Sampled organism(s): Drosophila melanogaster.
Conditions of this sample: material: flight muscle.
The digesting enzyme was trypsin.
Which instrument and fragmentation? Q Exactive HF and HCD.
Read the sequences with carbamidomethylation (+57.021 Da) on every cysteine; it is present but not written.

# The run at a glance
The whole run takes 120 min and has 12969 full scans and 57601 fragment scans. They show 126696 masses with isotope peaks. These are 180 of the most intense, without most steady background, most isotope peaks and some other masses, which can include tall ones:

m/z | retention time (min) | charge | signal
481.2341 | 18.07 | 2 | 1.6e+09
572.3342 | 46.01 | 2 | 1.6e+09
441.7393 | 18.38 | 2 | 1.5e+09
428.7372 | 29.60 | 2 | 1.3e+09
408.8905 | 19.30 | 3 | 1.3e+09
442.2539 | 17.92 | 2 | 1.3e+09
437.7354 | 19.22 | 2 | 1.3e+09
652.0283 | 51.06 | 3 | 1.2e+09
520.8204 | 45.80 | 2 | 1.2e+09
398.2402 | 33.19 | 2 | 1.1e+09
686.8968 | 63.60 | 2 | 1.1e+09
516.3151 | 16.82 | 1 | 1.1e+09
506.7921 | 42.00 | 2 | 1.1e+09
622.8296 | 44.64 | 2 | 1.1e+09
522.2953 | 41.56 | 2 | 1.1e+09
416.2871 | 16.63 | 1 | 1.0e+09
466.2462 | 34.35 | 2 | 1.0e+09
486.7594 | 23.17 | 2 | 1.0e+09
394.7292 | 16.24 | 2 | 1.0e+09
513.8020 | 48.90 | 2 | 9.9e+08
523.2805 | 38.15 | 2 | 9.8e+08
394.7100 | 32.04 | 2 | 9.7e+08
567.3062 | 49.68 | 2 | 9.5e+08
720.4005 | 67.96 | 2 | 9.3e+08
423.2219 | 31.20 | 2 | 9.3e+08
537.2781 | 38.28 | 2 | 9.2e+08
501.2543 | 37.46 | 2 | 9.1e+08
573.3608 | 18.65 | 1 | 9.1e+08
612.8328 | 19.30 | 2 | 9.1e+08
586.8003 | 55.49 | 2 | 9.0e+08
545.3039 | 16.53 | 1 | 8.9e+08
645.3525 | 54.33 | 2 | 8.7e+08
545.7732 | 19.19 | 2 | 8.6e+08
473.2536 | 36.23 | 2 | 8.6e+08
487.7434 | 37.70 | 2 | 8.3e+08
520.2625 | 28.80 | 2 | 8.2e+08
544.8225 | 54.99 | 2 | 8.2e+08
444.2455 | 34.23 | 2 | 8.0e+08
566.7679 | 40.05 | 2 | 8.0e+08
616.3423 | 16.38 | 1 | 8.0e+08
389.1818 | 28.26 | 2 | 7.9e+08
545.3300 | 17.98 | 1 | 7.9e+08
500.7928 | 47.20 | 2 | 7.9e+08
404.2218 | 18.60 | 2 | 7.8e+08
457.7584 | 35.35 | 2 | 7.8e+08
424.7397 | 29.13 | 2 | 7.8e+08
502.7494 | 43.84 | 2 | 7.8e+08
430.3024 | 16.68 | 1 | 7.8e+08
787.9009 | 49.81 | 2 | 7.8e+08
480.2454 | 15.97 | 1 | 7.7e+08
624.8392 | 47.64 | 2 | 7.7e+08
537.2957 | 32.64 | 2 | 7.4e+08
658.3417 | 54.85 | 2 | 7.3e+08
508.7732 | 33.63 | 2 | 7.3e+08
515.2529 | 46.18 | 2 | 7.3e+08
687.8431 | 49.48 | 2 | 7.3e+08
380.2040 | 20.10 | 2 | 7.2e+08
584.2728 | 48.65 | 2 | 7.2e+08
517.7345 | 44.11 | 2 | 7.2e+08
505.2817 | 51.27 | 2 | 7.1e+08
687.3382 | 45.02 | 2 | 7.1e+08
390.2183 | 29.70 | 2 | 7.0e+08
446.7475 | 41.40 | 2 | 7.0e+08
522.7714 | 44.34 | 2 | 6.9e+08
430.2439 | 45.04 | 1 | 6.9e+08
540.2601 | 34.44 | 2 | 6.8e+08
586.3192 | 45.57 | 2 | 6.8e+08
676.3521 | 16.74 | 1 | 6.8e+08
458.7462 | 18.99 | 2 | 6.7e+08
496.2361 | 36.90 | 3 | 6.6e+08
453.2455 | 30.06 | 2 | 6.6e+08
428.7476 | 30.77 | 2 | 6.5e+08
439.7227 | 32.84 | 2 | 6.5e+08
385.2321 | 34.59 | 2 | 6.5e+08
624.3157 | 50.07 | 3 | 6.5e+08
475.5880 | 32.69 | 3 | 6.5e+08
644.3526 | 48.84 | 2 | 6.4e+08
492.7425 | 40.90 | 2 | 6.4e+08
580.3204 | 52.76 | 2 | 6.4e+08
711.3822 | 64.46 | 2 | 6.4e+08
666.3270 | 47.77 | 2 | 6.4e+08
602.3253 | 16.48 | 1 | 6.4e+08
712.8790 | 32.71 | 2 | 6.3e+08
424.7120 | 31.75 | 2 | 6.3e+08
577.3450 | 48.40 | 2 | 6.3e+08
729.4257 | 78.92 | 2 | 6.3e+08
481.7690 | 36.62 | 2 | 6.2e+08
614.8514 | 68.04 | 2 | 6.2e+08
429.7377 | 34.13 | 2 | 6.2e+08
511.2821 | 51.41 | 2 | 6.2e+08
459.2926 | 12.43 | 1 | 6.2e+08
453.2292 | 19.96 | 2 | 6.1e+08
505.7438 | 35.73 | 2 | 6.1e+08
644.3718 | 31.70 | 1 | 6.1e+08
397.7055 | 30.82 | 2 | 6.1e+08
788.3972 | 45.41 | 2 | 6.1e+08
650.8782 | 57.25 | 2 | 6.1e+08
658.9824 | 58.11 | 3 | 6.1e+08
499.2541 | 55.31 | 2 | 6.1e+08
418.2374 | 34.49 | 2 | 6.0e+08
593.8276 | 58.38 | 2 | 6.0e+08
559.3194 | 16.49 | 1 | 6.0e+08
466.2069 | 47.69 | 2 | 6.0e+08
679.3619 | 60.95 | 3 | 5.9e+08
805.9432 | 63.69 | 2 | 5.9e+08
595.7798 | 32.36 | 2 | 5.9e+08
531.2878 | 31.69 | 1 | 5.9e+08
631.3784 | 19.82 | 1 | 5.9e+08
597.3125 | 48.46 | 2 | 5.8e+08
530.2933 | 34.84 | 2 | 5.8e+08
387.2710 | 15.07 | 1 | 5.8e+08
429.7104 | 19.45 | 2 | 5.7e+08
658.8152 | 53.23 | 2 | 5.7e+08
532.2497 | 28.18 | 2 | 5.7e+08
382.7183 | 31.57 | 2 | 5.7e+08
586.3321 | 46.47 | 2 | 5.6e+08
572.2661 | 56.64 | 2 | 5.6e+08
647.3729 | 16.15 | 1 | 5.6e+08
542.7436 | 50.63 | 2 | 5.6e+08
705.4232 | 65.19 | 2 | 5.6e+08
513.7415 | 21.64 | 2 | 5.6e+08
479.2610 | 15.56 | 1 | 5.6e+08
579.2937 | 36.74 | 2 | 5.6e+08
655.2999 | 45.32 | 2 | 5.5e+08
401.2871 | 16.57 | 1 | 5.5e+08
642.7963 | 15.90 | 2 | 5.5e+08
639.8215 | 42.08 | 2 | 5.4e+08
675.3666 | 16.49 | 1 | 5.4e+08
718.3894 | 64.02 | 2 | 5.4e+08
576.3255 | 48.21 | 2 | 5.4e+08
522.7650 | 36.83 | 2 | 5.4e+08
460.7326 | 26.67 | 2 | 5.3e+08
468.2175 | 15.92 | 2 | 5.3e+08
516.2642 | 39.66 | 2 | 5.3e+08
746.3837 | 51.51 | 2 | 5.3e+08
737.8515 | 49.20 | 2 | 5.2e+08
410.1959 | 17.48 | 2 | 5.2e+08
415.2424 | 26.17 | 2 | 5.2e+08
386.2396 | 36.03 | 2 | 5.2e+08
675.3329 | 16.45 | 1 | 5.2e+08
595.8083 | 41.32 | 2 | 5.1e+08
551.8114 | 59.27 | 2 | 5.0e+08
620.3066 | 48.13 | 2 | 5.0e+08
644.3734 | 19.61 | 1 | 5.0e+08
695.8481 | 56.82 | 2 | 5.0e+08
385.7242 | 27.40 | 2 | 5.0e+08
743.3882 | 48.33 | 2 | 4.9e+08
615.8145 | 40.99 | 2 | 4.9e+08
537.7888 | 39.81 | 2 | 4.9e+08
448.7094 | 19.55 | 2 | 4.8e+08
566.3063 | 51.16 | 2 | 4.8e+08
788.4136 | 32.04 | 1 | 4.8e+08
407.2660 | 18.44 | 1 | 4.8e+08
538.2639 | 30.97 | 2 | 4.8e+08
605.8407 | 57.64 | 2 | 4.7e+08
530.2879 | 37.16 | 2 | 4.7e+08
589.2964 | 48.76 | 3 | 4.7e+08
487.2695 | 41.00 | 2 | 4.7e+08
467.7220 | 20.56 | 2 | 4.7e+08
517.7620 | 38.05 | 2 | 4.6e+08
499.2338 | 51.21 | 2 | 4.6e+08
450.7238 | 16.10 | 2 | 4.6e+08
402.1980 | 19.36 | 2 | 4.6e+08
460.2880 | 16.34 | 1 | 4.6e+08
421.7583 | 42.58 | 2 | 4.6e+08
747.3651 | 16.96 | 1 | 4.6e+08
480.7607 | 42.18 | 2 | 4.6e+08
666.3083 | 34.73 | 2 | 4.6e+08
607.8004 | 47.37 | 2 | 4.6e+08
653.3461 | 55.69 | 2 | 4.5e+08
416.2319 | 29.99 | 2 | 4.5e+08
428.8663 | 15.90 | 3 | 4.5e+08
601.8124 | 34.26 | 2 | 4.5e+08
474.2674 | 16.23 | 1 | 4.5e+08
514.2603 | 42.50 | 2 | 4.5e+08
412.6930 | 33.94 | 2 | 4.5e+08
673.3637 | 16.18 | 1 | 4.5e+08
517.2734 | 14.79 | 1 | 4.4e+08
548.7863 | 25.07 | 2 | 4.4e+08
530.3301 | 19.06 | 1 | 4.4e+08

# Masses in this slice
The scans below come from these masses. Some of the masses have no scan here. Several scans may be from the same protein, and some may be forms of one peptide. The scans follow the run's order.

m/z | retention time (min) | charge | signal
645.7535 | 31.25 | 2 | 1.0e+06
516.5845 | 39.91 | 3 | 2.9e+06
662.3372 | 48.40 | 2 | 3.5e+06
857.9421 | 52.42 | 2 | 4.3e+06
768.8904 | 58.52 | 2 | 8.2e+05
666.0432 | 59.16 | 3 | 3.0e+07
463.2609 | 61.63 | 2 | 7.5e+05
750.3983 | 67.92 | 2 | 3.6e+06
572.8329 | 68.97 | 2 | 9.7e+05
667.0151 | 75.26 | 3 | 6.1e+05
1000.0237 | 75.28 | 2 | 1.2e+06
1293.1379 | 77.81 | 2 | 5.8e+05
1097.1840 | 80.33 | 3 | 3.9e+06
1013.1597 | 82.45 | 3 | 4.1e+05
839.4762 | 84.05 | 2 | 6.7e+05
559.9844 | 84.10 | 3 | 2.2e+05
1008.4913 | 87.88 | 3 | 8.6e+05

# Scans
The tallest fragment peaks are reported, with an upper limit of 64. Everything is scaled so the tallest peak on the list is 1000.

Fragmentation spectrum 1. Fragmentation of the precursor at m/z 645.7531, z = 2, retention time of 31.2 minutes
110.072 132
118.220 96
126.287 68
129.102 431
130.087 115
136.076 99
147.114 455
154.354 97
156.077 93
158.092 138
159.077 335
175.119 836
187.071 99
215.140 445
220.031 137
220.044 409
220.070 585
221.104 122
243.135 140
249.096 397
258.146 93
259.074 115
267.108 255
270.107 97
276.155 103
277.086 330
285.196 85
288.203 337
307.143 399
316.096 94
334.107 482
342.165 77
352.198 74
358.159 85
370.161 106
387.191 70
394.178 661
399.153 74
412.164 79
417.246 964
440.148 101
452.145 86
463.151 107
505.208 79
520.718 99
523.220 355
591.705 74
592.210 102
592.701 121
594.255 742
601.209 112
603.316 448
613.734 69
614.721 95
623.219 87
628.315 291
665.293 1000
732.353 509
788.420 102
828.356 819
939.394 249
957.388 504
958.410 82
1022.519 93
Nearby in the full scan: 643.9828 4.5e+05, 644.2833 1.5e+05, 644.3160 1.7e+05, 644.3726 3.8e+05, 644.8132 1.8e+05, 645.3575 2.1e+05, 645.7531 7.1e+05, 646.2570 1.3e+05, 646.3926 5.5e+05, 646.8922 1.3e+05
Assignments: y1 at 147.114, y2 at 307.143, y3 at 394.178, y4 at 523.220, y5 at 594.255, y6 at 665.293, y7 at 828.356, b2 at 187.071, b3 at 334.107, b4 at 463.151, y1-18 at 129.102, y1-17 at 130.087, y4-18 at 505.208, y8-18 at 939.394, b3-64 at 270.107, b3-18 at 316.096, b4-64 at 399.153, a2 at 159.077, M[+15.9949]E-18 internal at 259.074, M[+15.9949]E internal at 277.086, M[+15.9949]EY internal at 440.148, imm Y at 136.076
Shortlist:
#1 DAM[+15.9949]EYAAESCK - secure, 99%

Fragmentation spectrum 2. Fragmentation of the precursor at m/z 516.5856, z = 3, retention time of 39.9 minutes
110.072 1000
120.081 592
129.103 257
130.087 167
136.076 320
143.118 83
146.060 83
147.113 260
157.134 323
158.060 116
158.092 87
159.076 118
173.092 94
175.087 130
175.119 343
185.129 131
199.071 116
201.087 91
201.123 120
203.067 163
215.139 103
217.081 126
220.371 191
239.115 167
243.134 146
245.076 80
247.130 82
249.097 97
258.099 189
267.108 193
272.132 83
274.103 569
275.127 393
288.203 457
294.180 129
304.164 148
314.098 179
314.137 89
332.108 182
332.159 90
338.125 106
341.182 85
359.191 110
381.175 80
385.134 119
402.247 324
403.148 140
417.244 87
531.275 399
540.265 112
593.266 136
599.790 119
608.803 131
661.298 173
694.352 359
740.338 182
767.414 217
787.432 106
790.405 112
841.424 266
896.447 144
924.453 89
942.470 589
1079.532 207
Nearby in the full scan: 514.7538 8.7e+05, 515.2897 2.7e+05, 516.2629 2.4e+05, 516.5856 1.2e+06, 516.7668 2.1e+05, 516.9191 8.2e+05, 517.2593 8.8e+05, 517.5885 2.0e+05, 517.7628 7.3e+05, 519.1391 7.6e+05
Assignments: -
Shortlist: unknown

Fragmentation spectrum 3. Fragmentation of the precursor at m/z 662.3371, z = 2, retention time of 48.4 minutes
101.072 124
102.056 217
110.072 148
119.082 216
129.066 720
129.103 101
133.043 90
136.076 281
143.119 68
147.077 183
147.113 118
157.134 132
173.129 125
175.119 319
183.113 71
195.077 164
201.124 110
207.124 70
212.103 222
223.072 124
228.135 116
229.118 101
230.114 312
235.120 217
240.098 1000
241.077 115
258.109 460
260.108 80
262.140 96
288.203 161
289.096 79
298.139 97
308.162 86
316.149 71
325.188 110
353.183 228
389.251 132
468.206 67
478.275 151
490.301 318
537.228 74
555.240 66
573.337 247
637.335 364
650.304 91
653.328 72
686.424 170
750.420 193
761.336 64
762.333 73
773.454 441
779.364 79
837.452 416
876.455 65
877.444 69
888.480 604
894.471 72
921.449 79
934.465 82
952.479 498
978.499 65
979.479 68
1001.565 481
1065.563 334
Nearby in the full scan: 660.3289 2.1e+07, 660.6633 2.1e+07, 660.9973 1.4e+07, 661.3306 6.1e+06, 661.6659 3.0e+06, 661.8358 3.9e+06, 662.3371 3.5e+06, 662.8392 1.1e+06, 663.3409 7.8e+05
Assignments: y1 at 175.119, y5 at 653.328, y7 at 894.471, b3 at 228.135, b9 at 921.449, y7-18 at 876.455, y7-17 at 877.444, a2 at 143.119, imm Q at 101.072, imm E at 102.056, imm Y at 136.076
Shortlist:
#1 VAGAMQLYSVER - uncertain, 55%
#2 something else - uncertain, 45%

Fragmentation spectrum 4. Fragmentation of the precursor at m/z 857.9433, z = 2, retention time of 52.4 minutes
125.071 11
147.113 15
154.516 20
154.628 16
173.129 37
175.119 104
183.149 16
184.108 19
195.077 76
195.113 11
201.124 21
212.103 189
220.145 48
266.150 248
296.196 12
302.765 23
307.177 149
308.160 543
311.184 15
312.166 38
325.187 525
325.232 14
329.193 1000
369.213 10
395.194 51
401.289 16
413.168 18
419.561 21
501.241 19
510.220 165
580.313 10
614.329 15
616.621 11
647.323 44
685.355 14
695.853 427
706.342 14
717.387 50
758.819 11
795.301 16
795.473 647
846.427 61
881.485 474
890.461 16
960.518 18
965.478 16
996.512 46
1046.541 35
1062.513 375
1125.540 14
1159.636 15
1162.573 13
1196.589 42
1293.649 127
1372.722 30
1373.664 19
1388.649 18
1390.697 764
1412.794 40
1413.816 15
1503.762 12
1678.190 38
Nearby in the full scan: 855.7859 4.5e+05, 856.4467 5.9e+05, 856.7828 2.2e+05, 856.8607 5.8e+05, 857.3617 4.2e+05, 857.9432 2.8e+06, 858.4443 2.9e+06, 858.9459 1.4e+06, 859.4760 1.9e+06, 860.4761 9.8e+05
Assignments: y1 at 175.119, y3 at 329.193, y5 at 501.241, y6 at 614.329, y7 at 685.355, y9 at 881.485, y10 at 996.512, y12 at 1196.589, y13 at 1293.649, y13^2 at 647.323, y14 at 1390.697, y14^2 at 695.853, b2 at 212.103, b3 at 325.187, y3-18 at 311.184, y3-17 at 312.166, y14-17 at 1373.664, b2-17 at 195.077, b3-18 at 307.177, b3-17 at 308.160, a2 at 184.108, PP internal at 195.113, PPA internal at 266.150, PPAE internal at 395.194, PAED internal at 413.168, PPAED internal at 510.220
Shortlist:
#1 NPIPPAEDPVALGDPGR - secure, 99%

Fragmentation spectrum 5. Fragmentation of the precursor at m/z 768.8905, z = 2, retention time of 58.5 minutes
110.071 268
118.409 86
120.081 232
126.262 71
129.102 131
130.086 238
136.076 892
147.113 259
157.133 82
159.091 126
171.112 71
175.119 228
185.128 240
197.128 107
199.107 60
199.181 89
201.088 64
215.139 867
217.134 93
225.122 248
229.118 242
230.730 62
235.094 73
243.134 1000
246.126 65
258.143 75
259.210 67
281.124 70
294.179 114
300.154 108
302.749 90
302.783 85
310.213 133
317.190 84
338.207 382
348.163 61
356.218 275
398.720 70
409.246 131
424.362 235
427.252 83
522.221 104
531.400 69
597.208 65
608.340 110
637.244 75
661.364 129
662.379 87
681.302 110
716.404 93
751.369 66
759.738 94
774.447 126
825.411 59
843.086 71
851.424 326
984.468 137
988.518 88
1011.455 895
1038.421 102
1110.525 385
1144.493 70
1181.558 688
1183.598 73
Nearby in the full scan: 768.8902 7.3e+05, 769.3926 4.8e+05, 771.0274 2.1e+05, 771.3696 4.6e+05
Assignments: y1 at 147.113, y2 at 294.179, y5 at 608.340, y7 at 851.424, y8 at 1011.455, y9 at 1110.525, y10 at 1181.558, b2 at 243.134, b3 at 356.218, b4 at 427.252, y1-18 at 129.102, y1-17 at 130.086, b2-18 at 225.122, b3-18 at 338.207, b4-18 at 409.246, a2 at 215.139, IA-28 internal at 157.133, AV internal at 171.112, IA internal at 185.128, imm F at 120.081
Shortlist:
#1 ELIAVCNENSLFK - secure, 99%

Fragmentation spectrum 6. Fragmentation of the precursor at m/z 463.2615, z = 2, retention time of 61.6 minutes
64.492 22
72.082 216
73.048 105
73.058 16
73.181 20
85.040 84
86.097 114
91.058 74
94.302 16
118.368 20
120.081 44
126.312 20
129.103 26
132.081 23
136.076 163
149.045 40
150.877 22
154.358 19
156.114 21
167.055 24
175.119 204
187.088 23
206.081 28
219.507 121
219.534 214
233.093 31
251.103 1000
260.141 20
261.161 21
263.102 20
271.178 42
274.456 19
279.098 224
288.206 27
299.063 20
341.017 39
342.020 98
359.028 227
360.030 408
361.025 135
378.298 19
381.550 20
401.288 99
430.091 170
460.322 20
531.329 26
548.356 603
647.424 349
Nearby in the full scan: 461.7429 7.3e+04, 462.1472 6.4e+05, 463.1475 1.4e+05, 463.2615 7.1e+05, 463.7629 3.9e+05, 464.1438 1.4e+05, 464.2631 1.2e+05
Assignments: y1 at 175.119, y2 at 288.206, y3 at 401.288, y4 at 548.356, y5 at 647.424, b2 at 279.098, y2-17 at 271.178, y4-17 at 531.329, a2 at 251.103, FL internal at 261.161, imm V at 72.082, imm L/I at 86.097, imm F at 120.081, imm Y at 136.076
Shortlist:
#1 DYVFLLR - secure, 99%

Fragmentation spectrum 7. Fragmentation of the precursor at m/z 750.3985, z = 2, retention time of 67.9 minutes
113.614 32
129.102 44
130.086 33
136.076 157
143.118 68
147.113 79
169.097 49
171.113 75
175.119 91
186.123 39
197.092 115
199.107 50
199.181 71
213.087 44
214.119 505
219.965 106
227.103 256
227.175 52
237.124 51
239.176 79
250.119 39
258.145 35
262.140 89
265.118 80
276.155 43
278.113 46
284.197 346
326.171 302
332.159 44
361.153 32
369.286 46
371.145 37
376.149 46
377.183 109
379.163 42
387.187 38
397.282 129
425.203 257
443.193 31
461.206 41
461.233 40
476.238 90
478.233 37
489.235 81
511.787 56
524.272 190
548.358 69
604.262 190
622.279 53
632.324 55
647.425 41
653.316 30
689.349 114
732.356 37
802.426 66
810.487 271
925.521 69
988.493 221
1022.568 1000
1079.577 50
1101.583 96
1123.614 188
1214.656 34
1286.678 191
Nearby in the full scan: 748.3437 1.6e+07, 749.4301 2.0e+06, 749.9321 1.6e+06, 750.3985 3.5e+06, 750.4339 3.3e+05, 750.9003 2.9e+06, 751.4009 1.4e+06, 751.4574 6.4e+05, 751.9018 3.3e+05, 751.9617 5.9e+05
Against scan 6, this peptide measures about 574.27 Da heavier. Recurring here: scan 6's y1, y4 and y5.
Assignments: y1 at 175.119, y4 at 548.358, y5 at 647.425, y6 at 810.487, y7 at 925.521, y8 at 1022.568, y8^2 at 511.787, y9 at 1123.614, y10 at 1286.678, b2 at 214.119, b3 at 377.183, b4 at 478.233, b2-17 at 197.092, b4-17 at 461.206, a2 at 186.123, TP internal at 199.107, LL-28 internal at 199.181, PD internal at 213.087, LL internal at 227.175, YT-28 internal at 237.124, NY-28 internal at 250.119, YT internal at 265.118, NY internal at 278.113, NYT-18 internal at 361.153, PDY internal at 376.149, NYT internal at 379.163, imm Y at 136.076
Shortlist:
#1 VNYTPDYVFLLR - secure, 99%
Probable second peptide in the scan: GIILIGEIGGVAEEK, 2+, precursor 749.43. Ions: y1 at 147.113, b2 at 171.113, y2 at 276.155, b3 at 284.197, b4 at 397.282, y4 at 476.238, y6 at 632.324, y7 at 689.349, y8 at 802.426, y10 at 988.493, y11 at 1101.583, y12 at 1214.656

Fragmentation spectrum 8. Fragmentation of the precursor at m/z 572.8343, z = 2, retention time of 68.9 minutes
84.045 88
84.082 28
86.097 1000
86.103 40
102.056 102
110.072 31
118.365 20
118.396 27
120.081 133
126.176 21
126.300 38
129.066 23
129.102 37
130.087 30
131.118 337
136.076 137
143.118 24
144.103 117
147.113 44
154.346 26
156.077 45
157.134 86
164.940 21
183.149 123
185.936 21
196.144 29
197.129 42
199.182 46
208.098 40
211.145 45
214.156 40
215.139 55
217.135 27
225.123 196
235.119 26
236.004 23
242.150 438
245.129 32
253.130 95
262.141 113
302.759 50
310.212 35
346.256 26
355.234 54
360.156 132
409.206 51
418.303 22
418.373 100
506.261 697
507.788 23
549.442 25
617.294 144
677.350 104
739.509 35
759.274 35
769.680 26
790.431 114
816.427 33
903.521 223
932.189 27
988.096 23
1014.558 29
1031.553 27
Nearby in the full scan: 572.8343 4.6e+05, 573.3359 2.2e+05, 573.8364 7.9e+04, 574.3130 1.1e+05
Assignments: y1 at 147.113, y6 at 677.350, y7 at 790.431, y8 at 903.521, b2 at 242.150, b3 at 355.234, y1-18 at 129.102, y1-17 at 130.087, b2-17 at 225.123, a2 at 214.156, imm E-18 at 84.045, imm K-17 at 84.082, imm L/I at 86.097, imm E at 102.056
Shortlist:
#1 QLLLADEKSK - uncertain, 50%
#2 something else - uncertain, 50%

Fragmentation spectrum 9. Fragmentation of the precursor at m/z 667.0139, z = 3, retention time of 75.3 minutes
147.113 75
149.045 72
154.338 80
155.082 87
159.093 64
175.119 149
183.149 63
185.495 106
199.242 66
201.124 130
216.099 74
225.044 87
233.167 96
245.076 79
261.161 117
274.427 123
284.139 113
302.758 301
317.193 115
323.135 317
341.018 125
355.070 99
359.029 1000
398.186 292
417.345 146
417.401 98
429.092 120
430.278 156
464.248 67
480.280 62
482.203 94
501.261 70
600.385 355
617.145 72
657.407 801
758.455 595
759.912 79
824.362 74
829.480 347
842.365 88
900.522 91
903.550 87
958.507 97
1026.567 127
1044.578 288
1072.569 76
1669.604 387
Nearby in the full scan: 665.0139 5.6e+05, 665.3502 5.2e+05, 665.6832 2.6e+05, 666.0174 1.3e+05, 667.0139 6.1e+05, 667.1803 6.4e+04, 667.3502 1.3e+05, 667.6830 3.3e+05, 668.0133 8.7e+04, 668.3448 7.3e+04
Assignments: y1 at 175.119, y3 at 317.193, y4 at 430.278, y6 at 600.385, y7 at 657.407, y8 at 758.455, y9 at 829.480, y10 at 900.522, y12 at 1044.578, b2 at 245.076, b7 at 842.365, y12-18 at 1026.567, b7-18 at 824.362, SI internal at 201.124, SGA internal at 216.099, PW internal at 284.139, imm W at 159.093
Shortlist:
#1 EDPWNSIISGAATGGILAAR - secure, 99%

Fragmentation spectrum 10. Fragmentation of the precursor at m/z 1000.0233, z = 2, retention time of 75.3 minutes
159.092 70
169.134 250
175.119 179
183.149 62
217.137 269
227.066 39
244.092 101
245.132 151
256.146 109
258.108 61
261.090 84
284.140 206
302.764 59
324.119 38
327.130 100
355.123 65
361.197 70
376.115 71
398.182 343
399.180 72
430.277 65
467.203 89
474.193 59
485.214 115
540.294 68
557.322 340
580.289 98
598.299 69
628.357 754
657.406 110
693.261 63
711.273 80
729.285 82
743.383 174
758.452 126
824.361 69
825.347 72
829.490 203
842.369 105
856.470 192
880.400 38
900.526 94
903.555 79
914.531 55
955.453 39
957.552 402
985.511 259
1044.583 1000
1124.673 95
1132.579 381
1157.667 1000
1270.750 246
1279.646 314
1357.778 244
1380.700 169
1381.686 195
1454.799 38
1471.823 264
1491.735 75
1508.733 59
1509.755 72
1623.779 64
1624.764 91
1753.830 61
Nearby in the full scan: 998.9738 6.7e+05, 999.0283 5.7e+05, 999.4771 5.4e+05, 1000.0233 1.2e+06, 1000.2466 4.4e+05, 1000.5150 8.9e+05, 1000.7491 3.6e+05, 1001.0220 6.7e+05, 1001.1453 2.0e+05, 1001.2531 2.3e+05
The same neutral mass as scan 9, at another charge and at about the same time. Shared peaks include that scan's b7, y1, y4, y7, y8, y9, y10 and y12.
Assignments: y1 at 175.119, y4 at 430.277, y7 at 657.406, y8 at 758.452, y9 at 829.490, y10 at 900.526, y11 at 957.552, y12 at 1044.583, y13 at 1157.667, y14 at 1270.750, y15 at 1357.778, y16 at 1471.823, b6 at 729.285, b7 at 842.369, b8 at 955.453, y16-17 at 1454.799, b2-18 at 227.066, b3-18 at 324.119, b6-18 at 711.273, b7-18 at 824.361, b7-17 at 825.347, PW-28 internal at 256.146, PW internal at 284.140, PWN internal at 398.182, PWNS internal at 485.214, PWNSI internal at 598.299, imm W at 159.092
Shortlist:
#1 EDPWNSIISGAATGGILAAR - probable, 90%
Probable second peptide in the scan: IMEDQTFFELDAPVWR, 2+, precursor 998.98. Ions: b2 at 245.132, y2 at 361.197, y4 at 557.322, y5 at 628.357, y6 at 743.383, y7 at 856.470, y8 at 985.511, y9 at 1132.579, y10 at 1279.646, y11 at 1380.700, y13 at 1623.779

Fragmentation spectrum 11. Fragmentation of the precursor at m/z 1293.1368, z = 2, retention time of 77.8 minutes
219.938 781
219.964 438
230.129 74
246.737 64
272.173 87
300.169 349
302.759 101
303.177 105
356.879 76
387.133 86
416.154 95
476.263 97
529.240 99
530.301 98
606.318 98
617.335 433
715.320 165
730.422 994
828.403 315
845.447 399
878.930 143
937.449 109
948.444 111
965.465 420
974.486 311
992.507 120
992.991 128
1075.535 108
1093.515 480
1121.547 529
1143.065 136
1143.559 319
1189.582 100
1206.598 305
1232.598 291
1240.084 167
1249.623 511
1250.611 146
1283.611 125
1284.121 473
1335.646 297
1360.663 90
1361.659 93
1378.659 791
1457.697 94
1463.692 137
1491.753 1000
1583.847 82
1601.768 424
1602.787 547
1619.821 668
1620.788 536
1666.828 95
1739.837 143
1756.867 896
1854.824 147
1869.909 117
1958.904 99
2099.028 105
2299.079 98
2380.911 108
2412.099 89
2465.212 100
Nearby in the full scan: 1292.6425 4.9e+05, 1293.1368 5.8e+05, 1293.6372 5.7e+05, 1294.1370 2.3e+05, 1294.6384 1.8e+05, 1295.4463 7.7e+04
Assignments: y2 at 303.177, y4 at 530.301, y5 at 617.335, y6 at 730.422, y7 at 845.447, y8 at 974.486, y9 at 1121.547, y10 at 1249.623, y11 at 1378.659, y12 at 1491.753, y13 at 1619.821, y14 at 1756.867, y14^2 at 878.930, y15 at 1869.909, y16^2 at 992.507, y17 at 2099.028, y18^2 at 1143.065, b2 at 300.169, b5 at 715.320, b6 at 828.403, b7 at 965.465, b8 at 1093.515, b9 at 1206.598, b10 at 1335.646, b11 at 1463.692, b13 at 1739.837, b14 at 1854.824, y10-17 at 1232.598, y11-18 at 1360.663, y11-17 at 1361.659, y13-18 at 1601.768, y13-17 at 1602.787, b7-17 at 948.444, b9-17 at 1189.582, a2 at 272.173, p-18^2 at 1283.611, p-17^2 at 1284.121, WDN internal at 416.154, WDNL internal at 529.240, y18^2 isotope at 1143.559
Shortlist:
#1 LWWDNLHQLEQFEDLSNIQR at M+1 - secure, 99%

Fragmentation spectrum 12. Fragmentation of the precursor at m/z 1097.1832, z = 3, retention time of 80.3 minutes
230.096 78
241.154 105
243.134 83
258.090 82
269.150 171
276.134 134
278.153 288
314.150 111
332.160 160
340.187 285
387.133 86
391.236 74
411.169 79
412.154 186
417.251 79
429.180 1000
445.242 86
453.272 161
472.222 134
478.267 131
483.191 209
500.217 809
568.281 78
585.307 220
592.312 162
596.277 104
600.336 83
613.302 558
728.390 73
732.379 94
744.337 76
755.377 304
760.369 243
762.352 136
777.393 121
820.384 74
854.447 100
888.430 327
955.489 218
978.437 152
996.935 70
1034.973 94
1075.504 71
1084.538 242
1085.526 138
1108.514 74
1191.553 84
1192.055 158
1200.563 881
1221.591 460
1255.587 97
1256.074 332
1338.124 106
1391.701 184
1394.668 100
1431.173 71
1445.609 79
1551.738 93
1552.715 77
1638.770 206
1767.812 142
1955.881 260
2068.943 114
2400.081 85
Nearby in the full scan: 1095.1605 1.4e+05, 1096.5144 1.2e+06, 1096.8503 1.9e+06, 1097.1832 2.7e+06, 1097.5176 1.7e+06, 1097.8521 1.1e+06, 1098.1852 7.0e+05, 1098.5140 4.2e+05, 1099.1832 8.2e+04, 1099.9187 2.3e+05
Assignments: y2 at 278.153, y3 at 391.236, y4 at 478.267, y5 at 592.312, y6 at 755.377, b2 at 258.090, b3 at 387.133, b4 at 500.217, b5 at 613.302, b6 at 760.369, b7 at 888.430, a2 at 230.096, a4 at 472.222, a5 at 585.307, a6 at 732.379, PSF-18 internal at 314.150, PSF internal at 332.160, PEL internal at 340.187, PSFL internal at 445.242, PELL internal at 453.272, PELLF internal at 600.336
Shortlist:
#1 CPELLFQPSFLGM[+15.9949]EACGIHETTYNSIMK - uncertain, 40%
#2 something else - uncertain, 60%

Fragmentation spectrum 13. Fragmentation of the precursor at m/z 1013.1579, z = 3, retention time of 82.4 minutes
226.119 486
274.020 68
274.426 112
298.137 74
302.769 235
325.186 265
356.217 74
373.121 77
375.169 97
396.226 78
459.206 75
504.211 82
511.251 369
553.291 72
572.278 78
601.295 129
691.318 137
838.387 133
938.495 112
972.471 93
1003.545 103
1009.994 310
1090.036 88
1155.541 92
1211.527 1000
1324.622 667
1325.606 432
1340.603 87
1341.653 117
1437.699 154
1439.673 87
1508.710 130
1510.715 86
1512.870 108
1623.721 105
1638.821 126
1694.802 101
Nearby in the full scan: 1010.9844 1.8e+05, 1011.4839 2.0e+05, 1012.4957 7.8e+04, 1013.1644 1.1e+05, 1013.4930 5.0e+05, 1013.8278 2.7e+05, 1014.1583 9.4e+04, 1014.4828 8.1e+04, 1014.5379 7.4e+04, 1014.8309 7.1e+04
Assignments: y5 at 691.318, y6 at 838.387, y10 at 1211.527, y11 at 1324.622, y12 at 1437.699, y15 at 1694.802, y18^2 at 1009.994, b3 at 356.217, b5 at 601.295, PQ internal at 226.119, PQV internal at 325.186, NLM[+15.9949] internal at 375.169, APQV internal at 396.226, PQVAD internal at 511.251
Shortlist:
#1 LLEMNLM[+15.9949]SAPQVADAILGNAMFTHYDR - favoured, 80%
#2 LLEM[+15.9949]NLMSAPQVADAILGNAMFTHYDR - outside chance, 10%
Too few site-determining ions to place the modification firmly.

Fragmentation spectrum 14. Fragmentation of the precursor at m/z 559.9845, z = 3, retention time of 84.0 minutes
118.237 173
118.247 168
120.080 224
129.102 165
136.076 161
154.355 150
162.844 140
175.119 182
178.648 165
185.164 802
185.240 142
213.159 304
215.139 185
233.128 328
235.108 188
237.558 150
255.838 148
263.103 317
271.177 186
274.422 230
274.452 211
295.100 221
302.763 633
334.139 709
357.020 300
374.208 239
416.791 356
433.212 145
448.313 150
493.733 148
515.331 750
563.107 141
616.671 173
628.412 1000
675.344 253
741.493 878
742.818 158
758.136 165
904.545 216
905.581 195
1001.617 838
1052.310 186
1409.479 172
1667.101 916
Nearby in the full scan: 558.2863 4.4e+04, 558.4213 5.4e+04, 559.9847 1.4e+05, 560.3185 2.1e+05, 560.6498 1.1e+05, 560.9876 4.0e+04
Assignments: y1 at 175.119, y4 at 515.331, y5 at 628.412, y6 at 741.493, y7 at 904.545, y8 at 1001.617, b2 at 213.159, y2-17 at 271.177, a2 at 185.164, DF-28 internal at 235.108, DF internal at 263.103, DFA internal at 334.139, PYL internal at 374.208, imm F at 120.080, imm Y at 136.076
Shortlist:
#1 IVDFAMPYLIQVLR - secure, 99%

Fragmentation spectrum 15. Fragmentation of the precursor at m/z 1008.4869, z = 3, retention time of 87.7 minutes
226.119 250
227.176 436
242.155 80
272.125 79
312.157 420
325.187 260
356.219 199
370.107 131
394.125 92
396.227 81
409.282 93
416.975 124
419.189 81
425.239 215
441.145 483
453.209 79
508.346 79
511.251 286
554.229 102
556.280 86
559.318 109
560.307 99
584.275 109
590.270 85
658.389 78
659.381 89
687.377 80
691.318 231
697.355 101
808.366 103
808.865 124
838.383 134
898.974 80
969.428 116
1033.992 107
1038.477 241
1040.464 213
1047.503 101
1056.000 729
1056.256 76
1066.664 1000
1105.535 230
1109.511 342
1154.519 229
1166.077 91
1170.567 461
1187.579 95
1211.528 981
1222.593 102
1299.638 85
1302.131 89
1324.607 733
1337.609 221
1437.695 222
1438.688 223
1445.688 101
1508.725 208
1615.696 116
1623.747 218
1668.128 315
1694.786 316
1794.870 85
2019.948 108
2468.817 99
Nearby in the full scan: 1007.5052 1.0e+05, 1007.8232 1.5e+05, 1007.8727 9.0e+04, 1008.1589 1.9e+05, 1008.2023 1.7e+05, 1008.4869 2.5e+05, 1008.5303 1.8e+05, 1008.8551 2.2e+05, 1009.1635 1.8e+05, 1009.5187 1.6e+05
Assignments: y3 at 453.209, y4 at 590.270, y5 at 691.318, y6 at 838.383, y7 at 969.428, y8 at 1040.464, y10 at 1211.528, y11 at 1324.607, y12 at 1437.695, y13 at 1508.725, y14 at 1623.747, y15 at 1694.786, b2 at 227.176, b3 at 356.219, b5-18 at 584.275, b6-18 at 697.355, PQV internal at 325.187, APQV internal at 396.227, PQVAD internal at 511.251, y12 isotope at 1438.688
Shortlist:
#1 LLEMN[+0.9840]LMSAPQVADAILGNAMFTHYDR at M+1 - uncertain, 45%
#2 LLEMNLMSAPQ[+0.9840]VADAILGNAMFTHYDR at M+1 - outside chance, 35%
#3 LLEMNLMSAPQVADAILGNAMFTHYDR at M+2 - outside chance, 10%
Either deamidation, or the instrument picked a heavier isotope.

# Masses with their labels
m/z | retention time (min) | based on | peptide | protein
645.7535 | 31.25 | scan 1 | DAM[+15.9949]EYAAESCK | Chc
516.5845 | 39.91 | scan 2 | unknown | -
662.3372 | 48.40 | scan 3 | VAGAMQLYSVER (uncertain) | Chc, if the peptide is right
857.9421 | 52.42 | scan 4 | NPIPPAEDPVALGDPGR | MIP28909p (E8NH43)
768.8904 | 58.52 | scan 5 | ELIAVCNENSLFK | Chc
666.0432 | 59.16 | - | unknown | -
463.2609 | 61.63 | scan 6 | DYVFLLR | Chc
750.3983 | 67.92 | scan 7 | VNYTPDYVFLLR | Chc
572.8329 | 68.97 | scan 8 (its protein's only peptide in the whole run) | QLLLADEKSK (only a guess) | agt, if the peptide is right (rests on one peptide)
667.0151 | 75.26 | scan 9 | EDPWNSIISGAATGGILAAR | MIP28909p (E8NH43)
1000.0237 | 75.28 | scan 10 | EDPWNSIISGAATGGILAAR | MIP28909p (E8NH43)
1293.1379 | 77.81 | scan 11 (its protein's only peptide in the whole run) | LWWDNLHQLEQFEDLSNIQR at M+1 | isopentenyl-diphosphate Delta-isomerase (B5RIJ6) (rests on one peptide)
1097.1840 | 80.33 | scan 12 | CPELLFQPSFLGM[+15.9949]EACGIHETTYNSIMK (only a guess) | -
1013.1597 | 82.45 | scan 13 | LLEMNLM[+15.9949]SAPQVADAILGNAMFTHYDR (site uncertain) | Chc
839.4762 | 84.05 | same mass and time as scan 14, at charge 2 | IVDFAMPYLIQVLR | Chc
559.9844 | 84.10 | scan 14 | IVDFAMPYLIQVLR | Chc
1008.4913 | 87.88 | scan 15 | LLEMN[+0.9840]LMSAPQVADAILGNAMFTHYDR at M+1 (uncertain) | Chc

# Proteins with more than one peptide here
- Scans 1, 5, 6, 7, 13, 14 and 15: 6 peptides of Clathrin heavy chain (Chc, P29742). These scans cover residues 509-520, 585-611, 930-942, 1537-1547 and 1592-1605 of its 1678 residues. Scan 3 may belong here too.
- Scans 4, 9 and 10: 2 peptides of MIP28909p (CG40451-RA, E8NH43). These scans cover residues 88-107 and 144-160 of its 174 residues.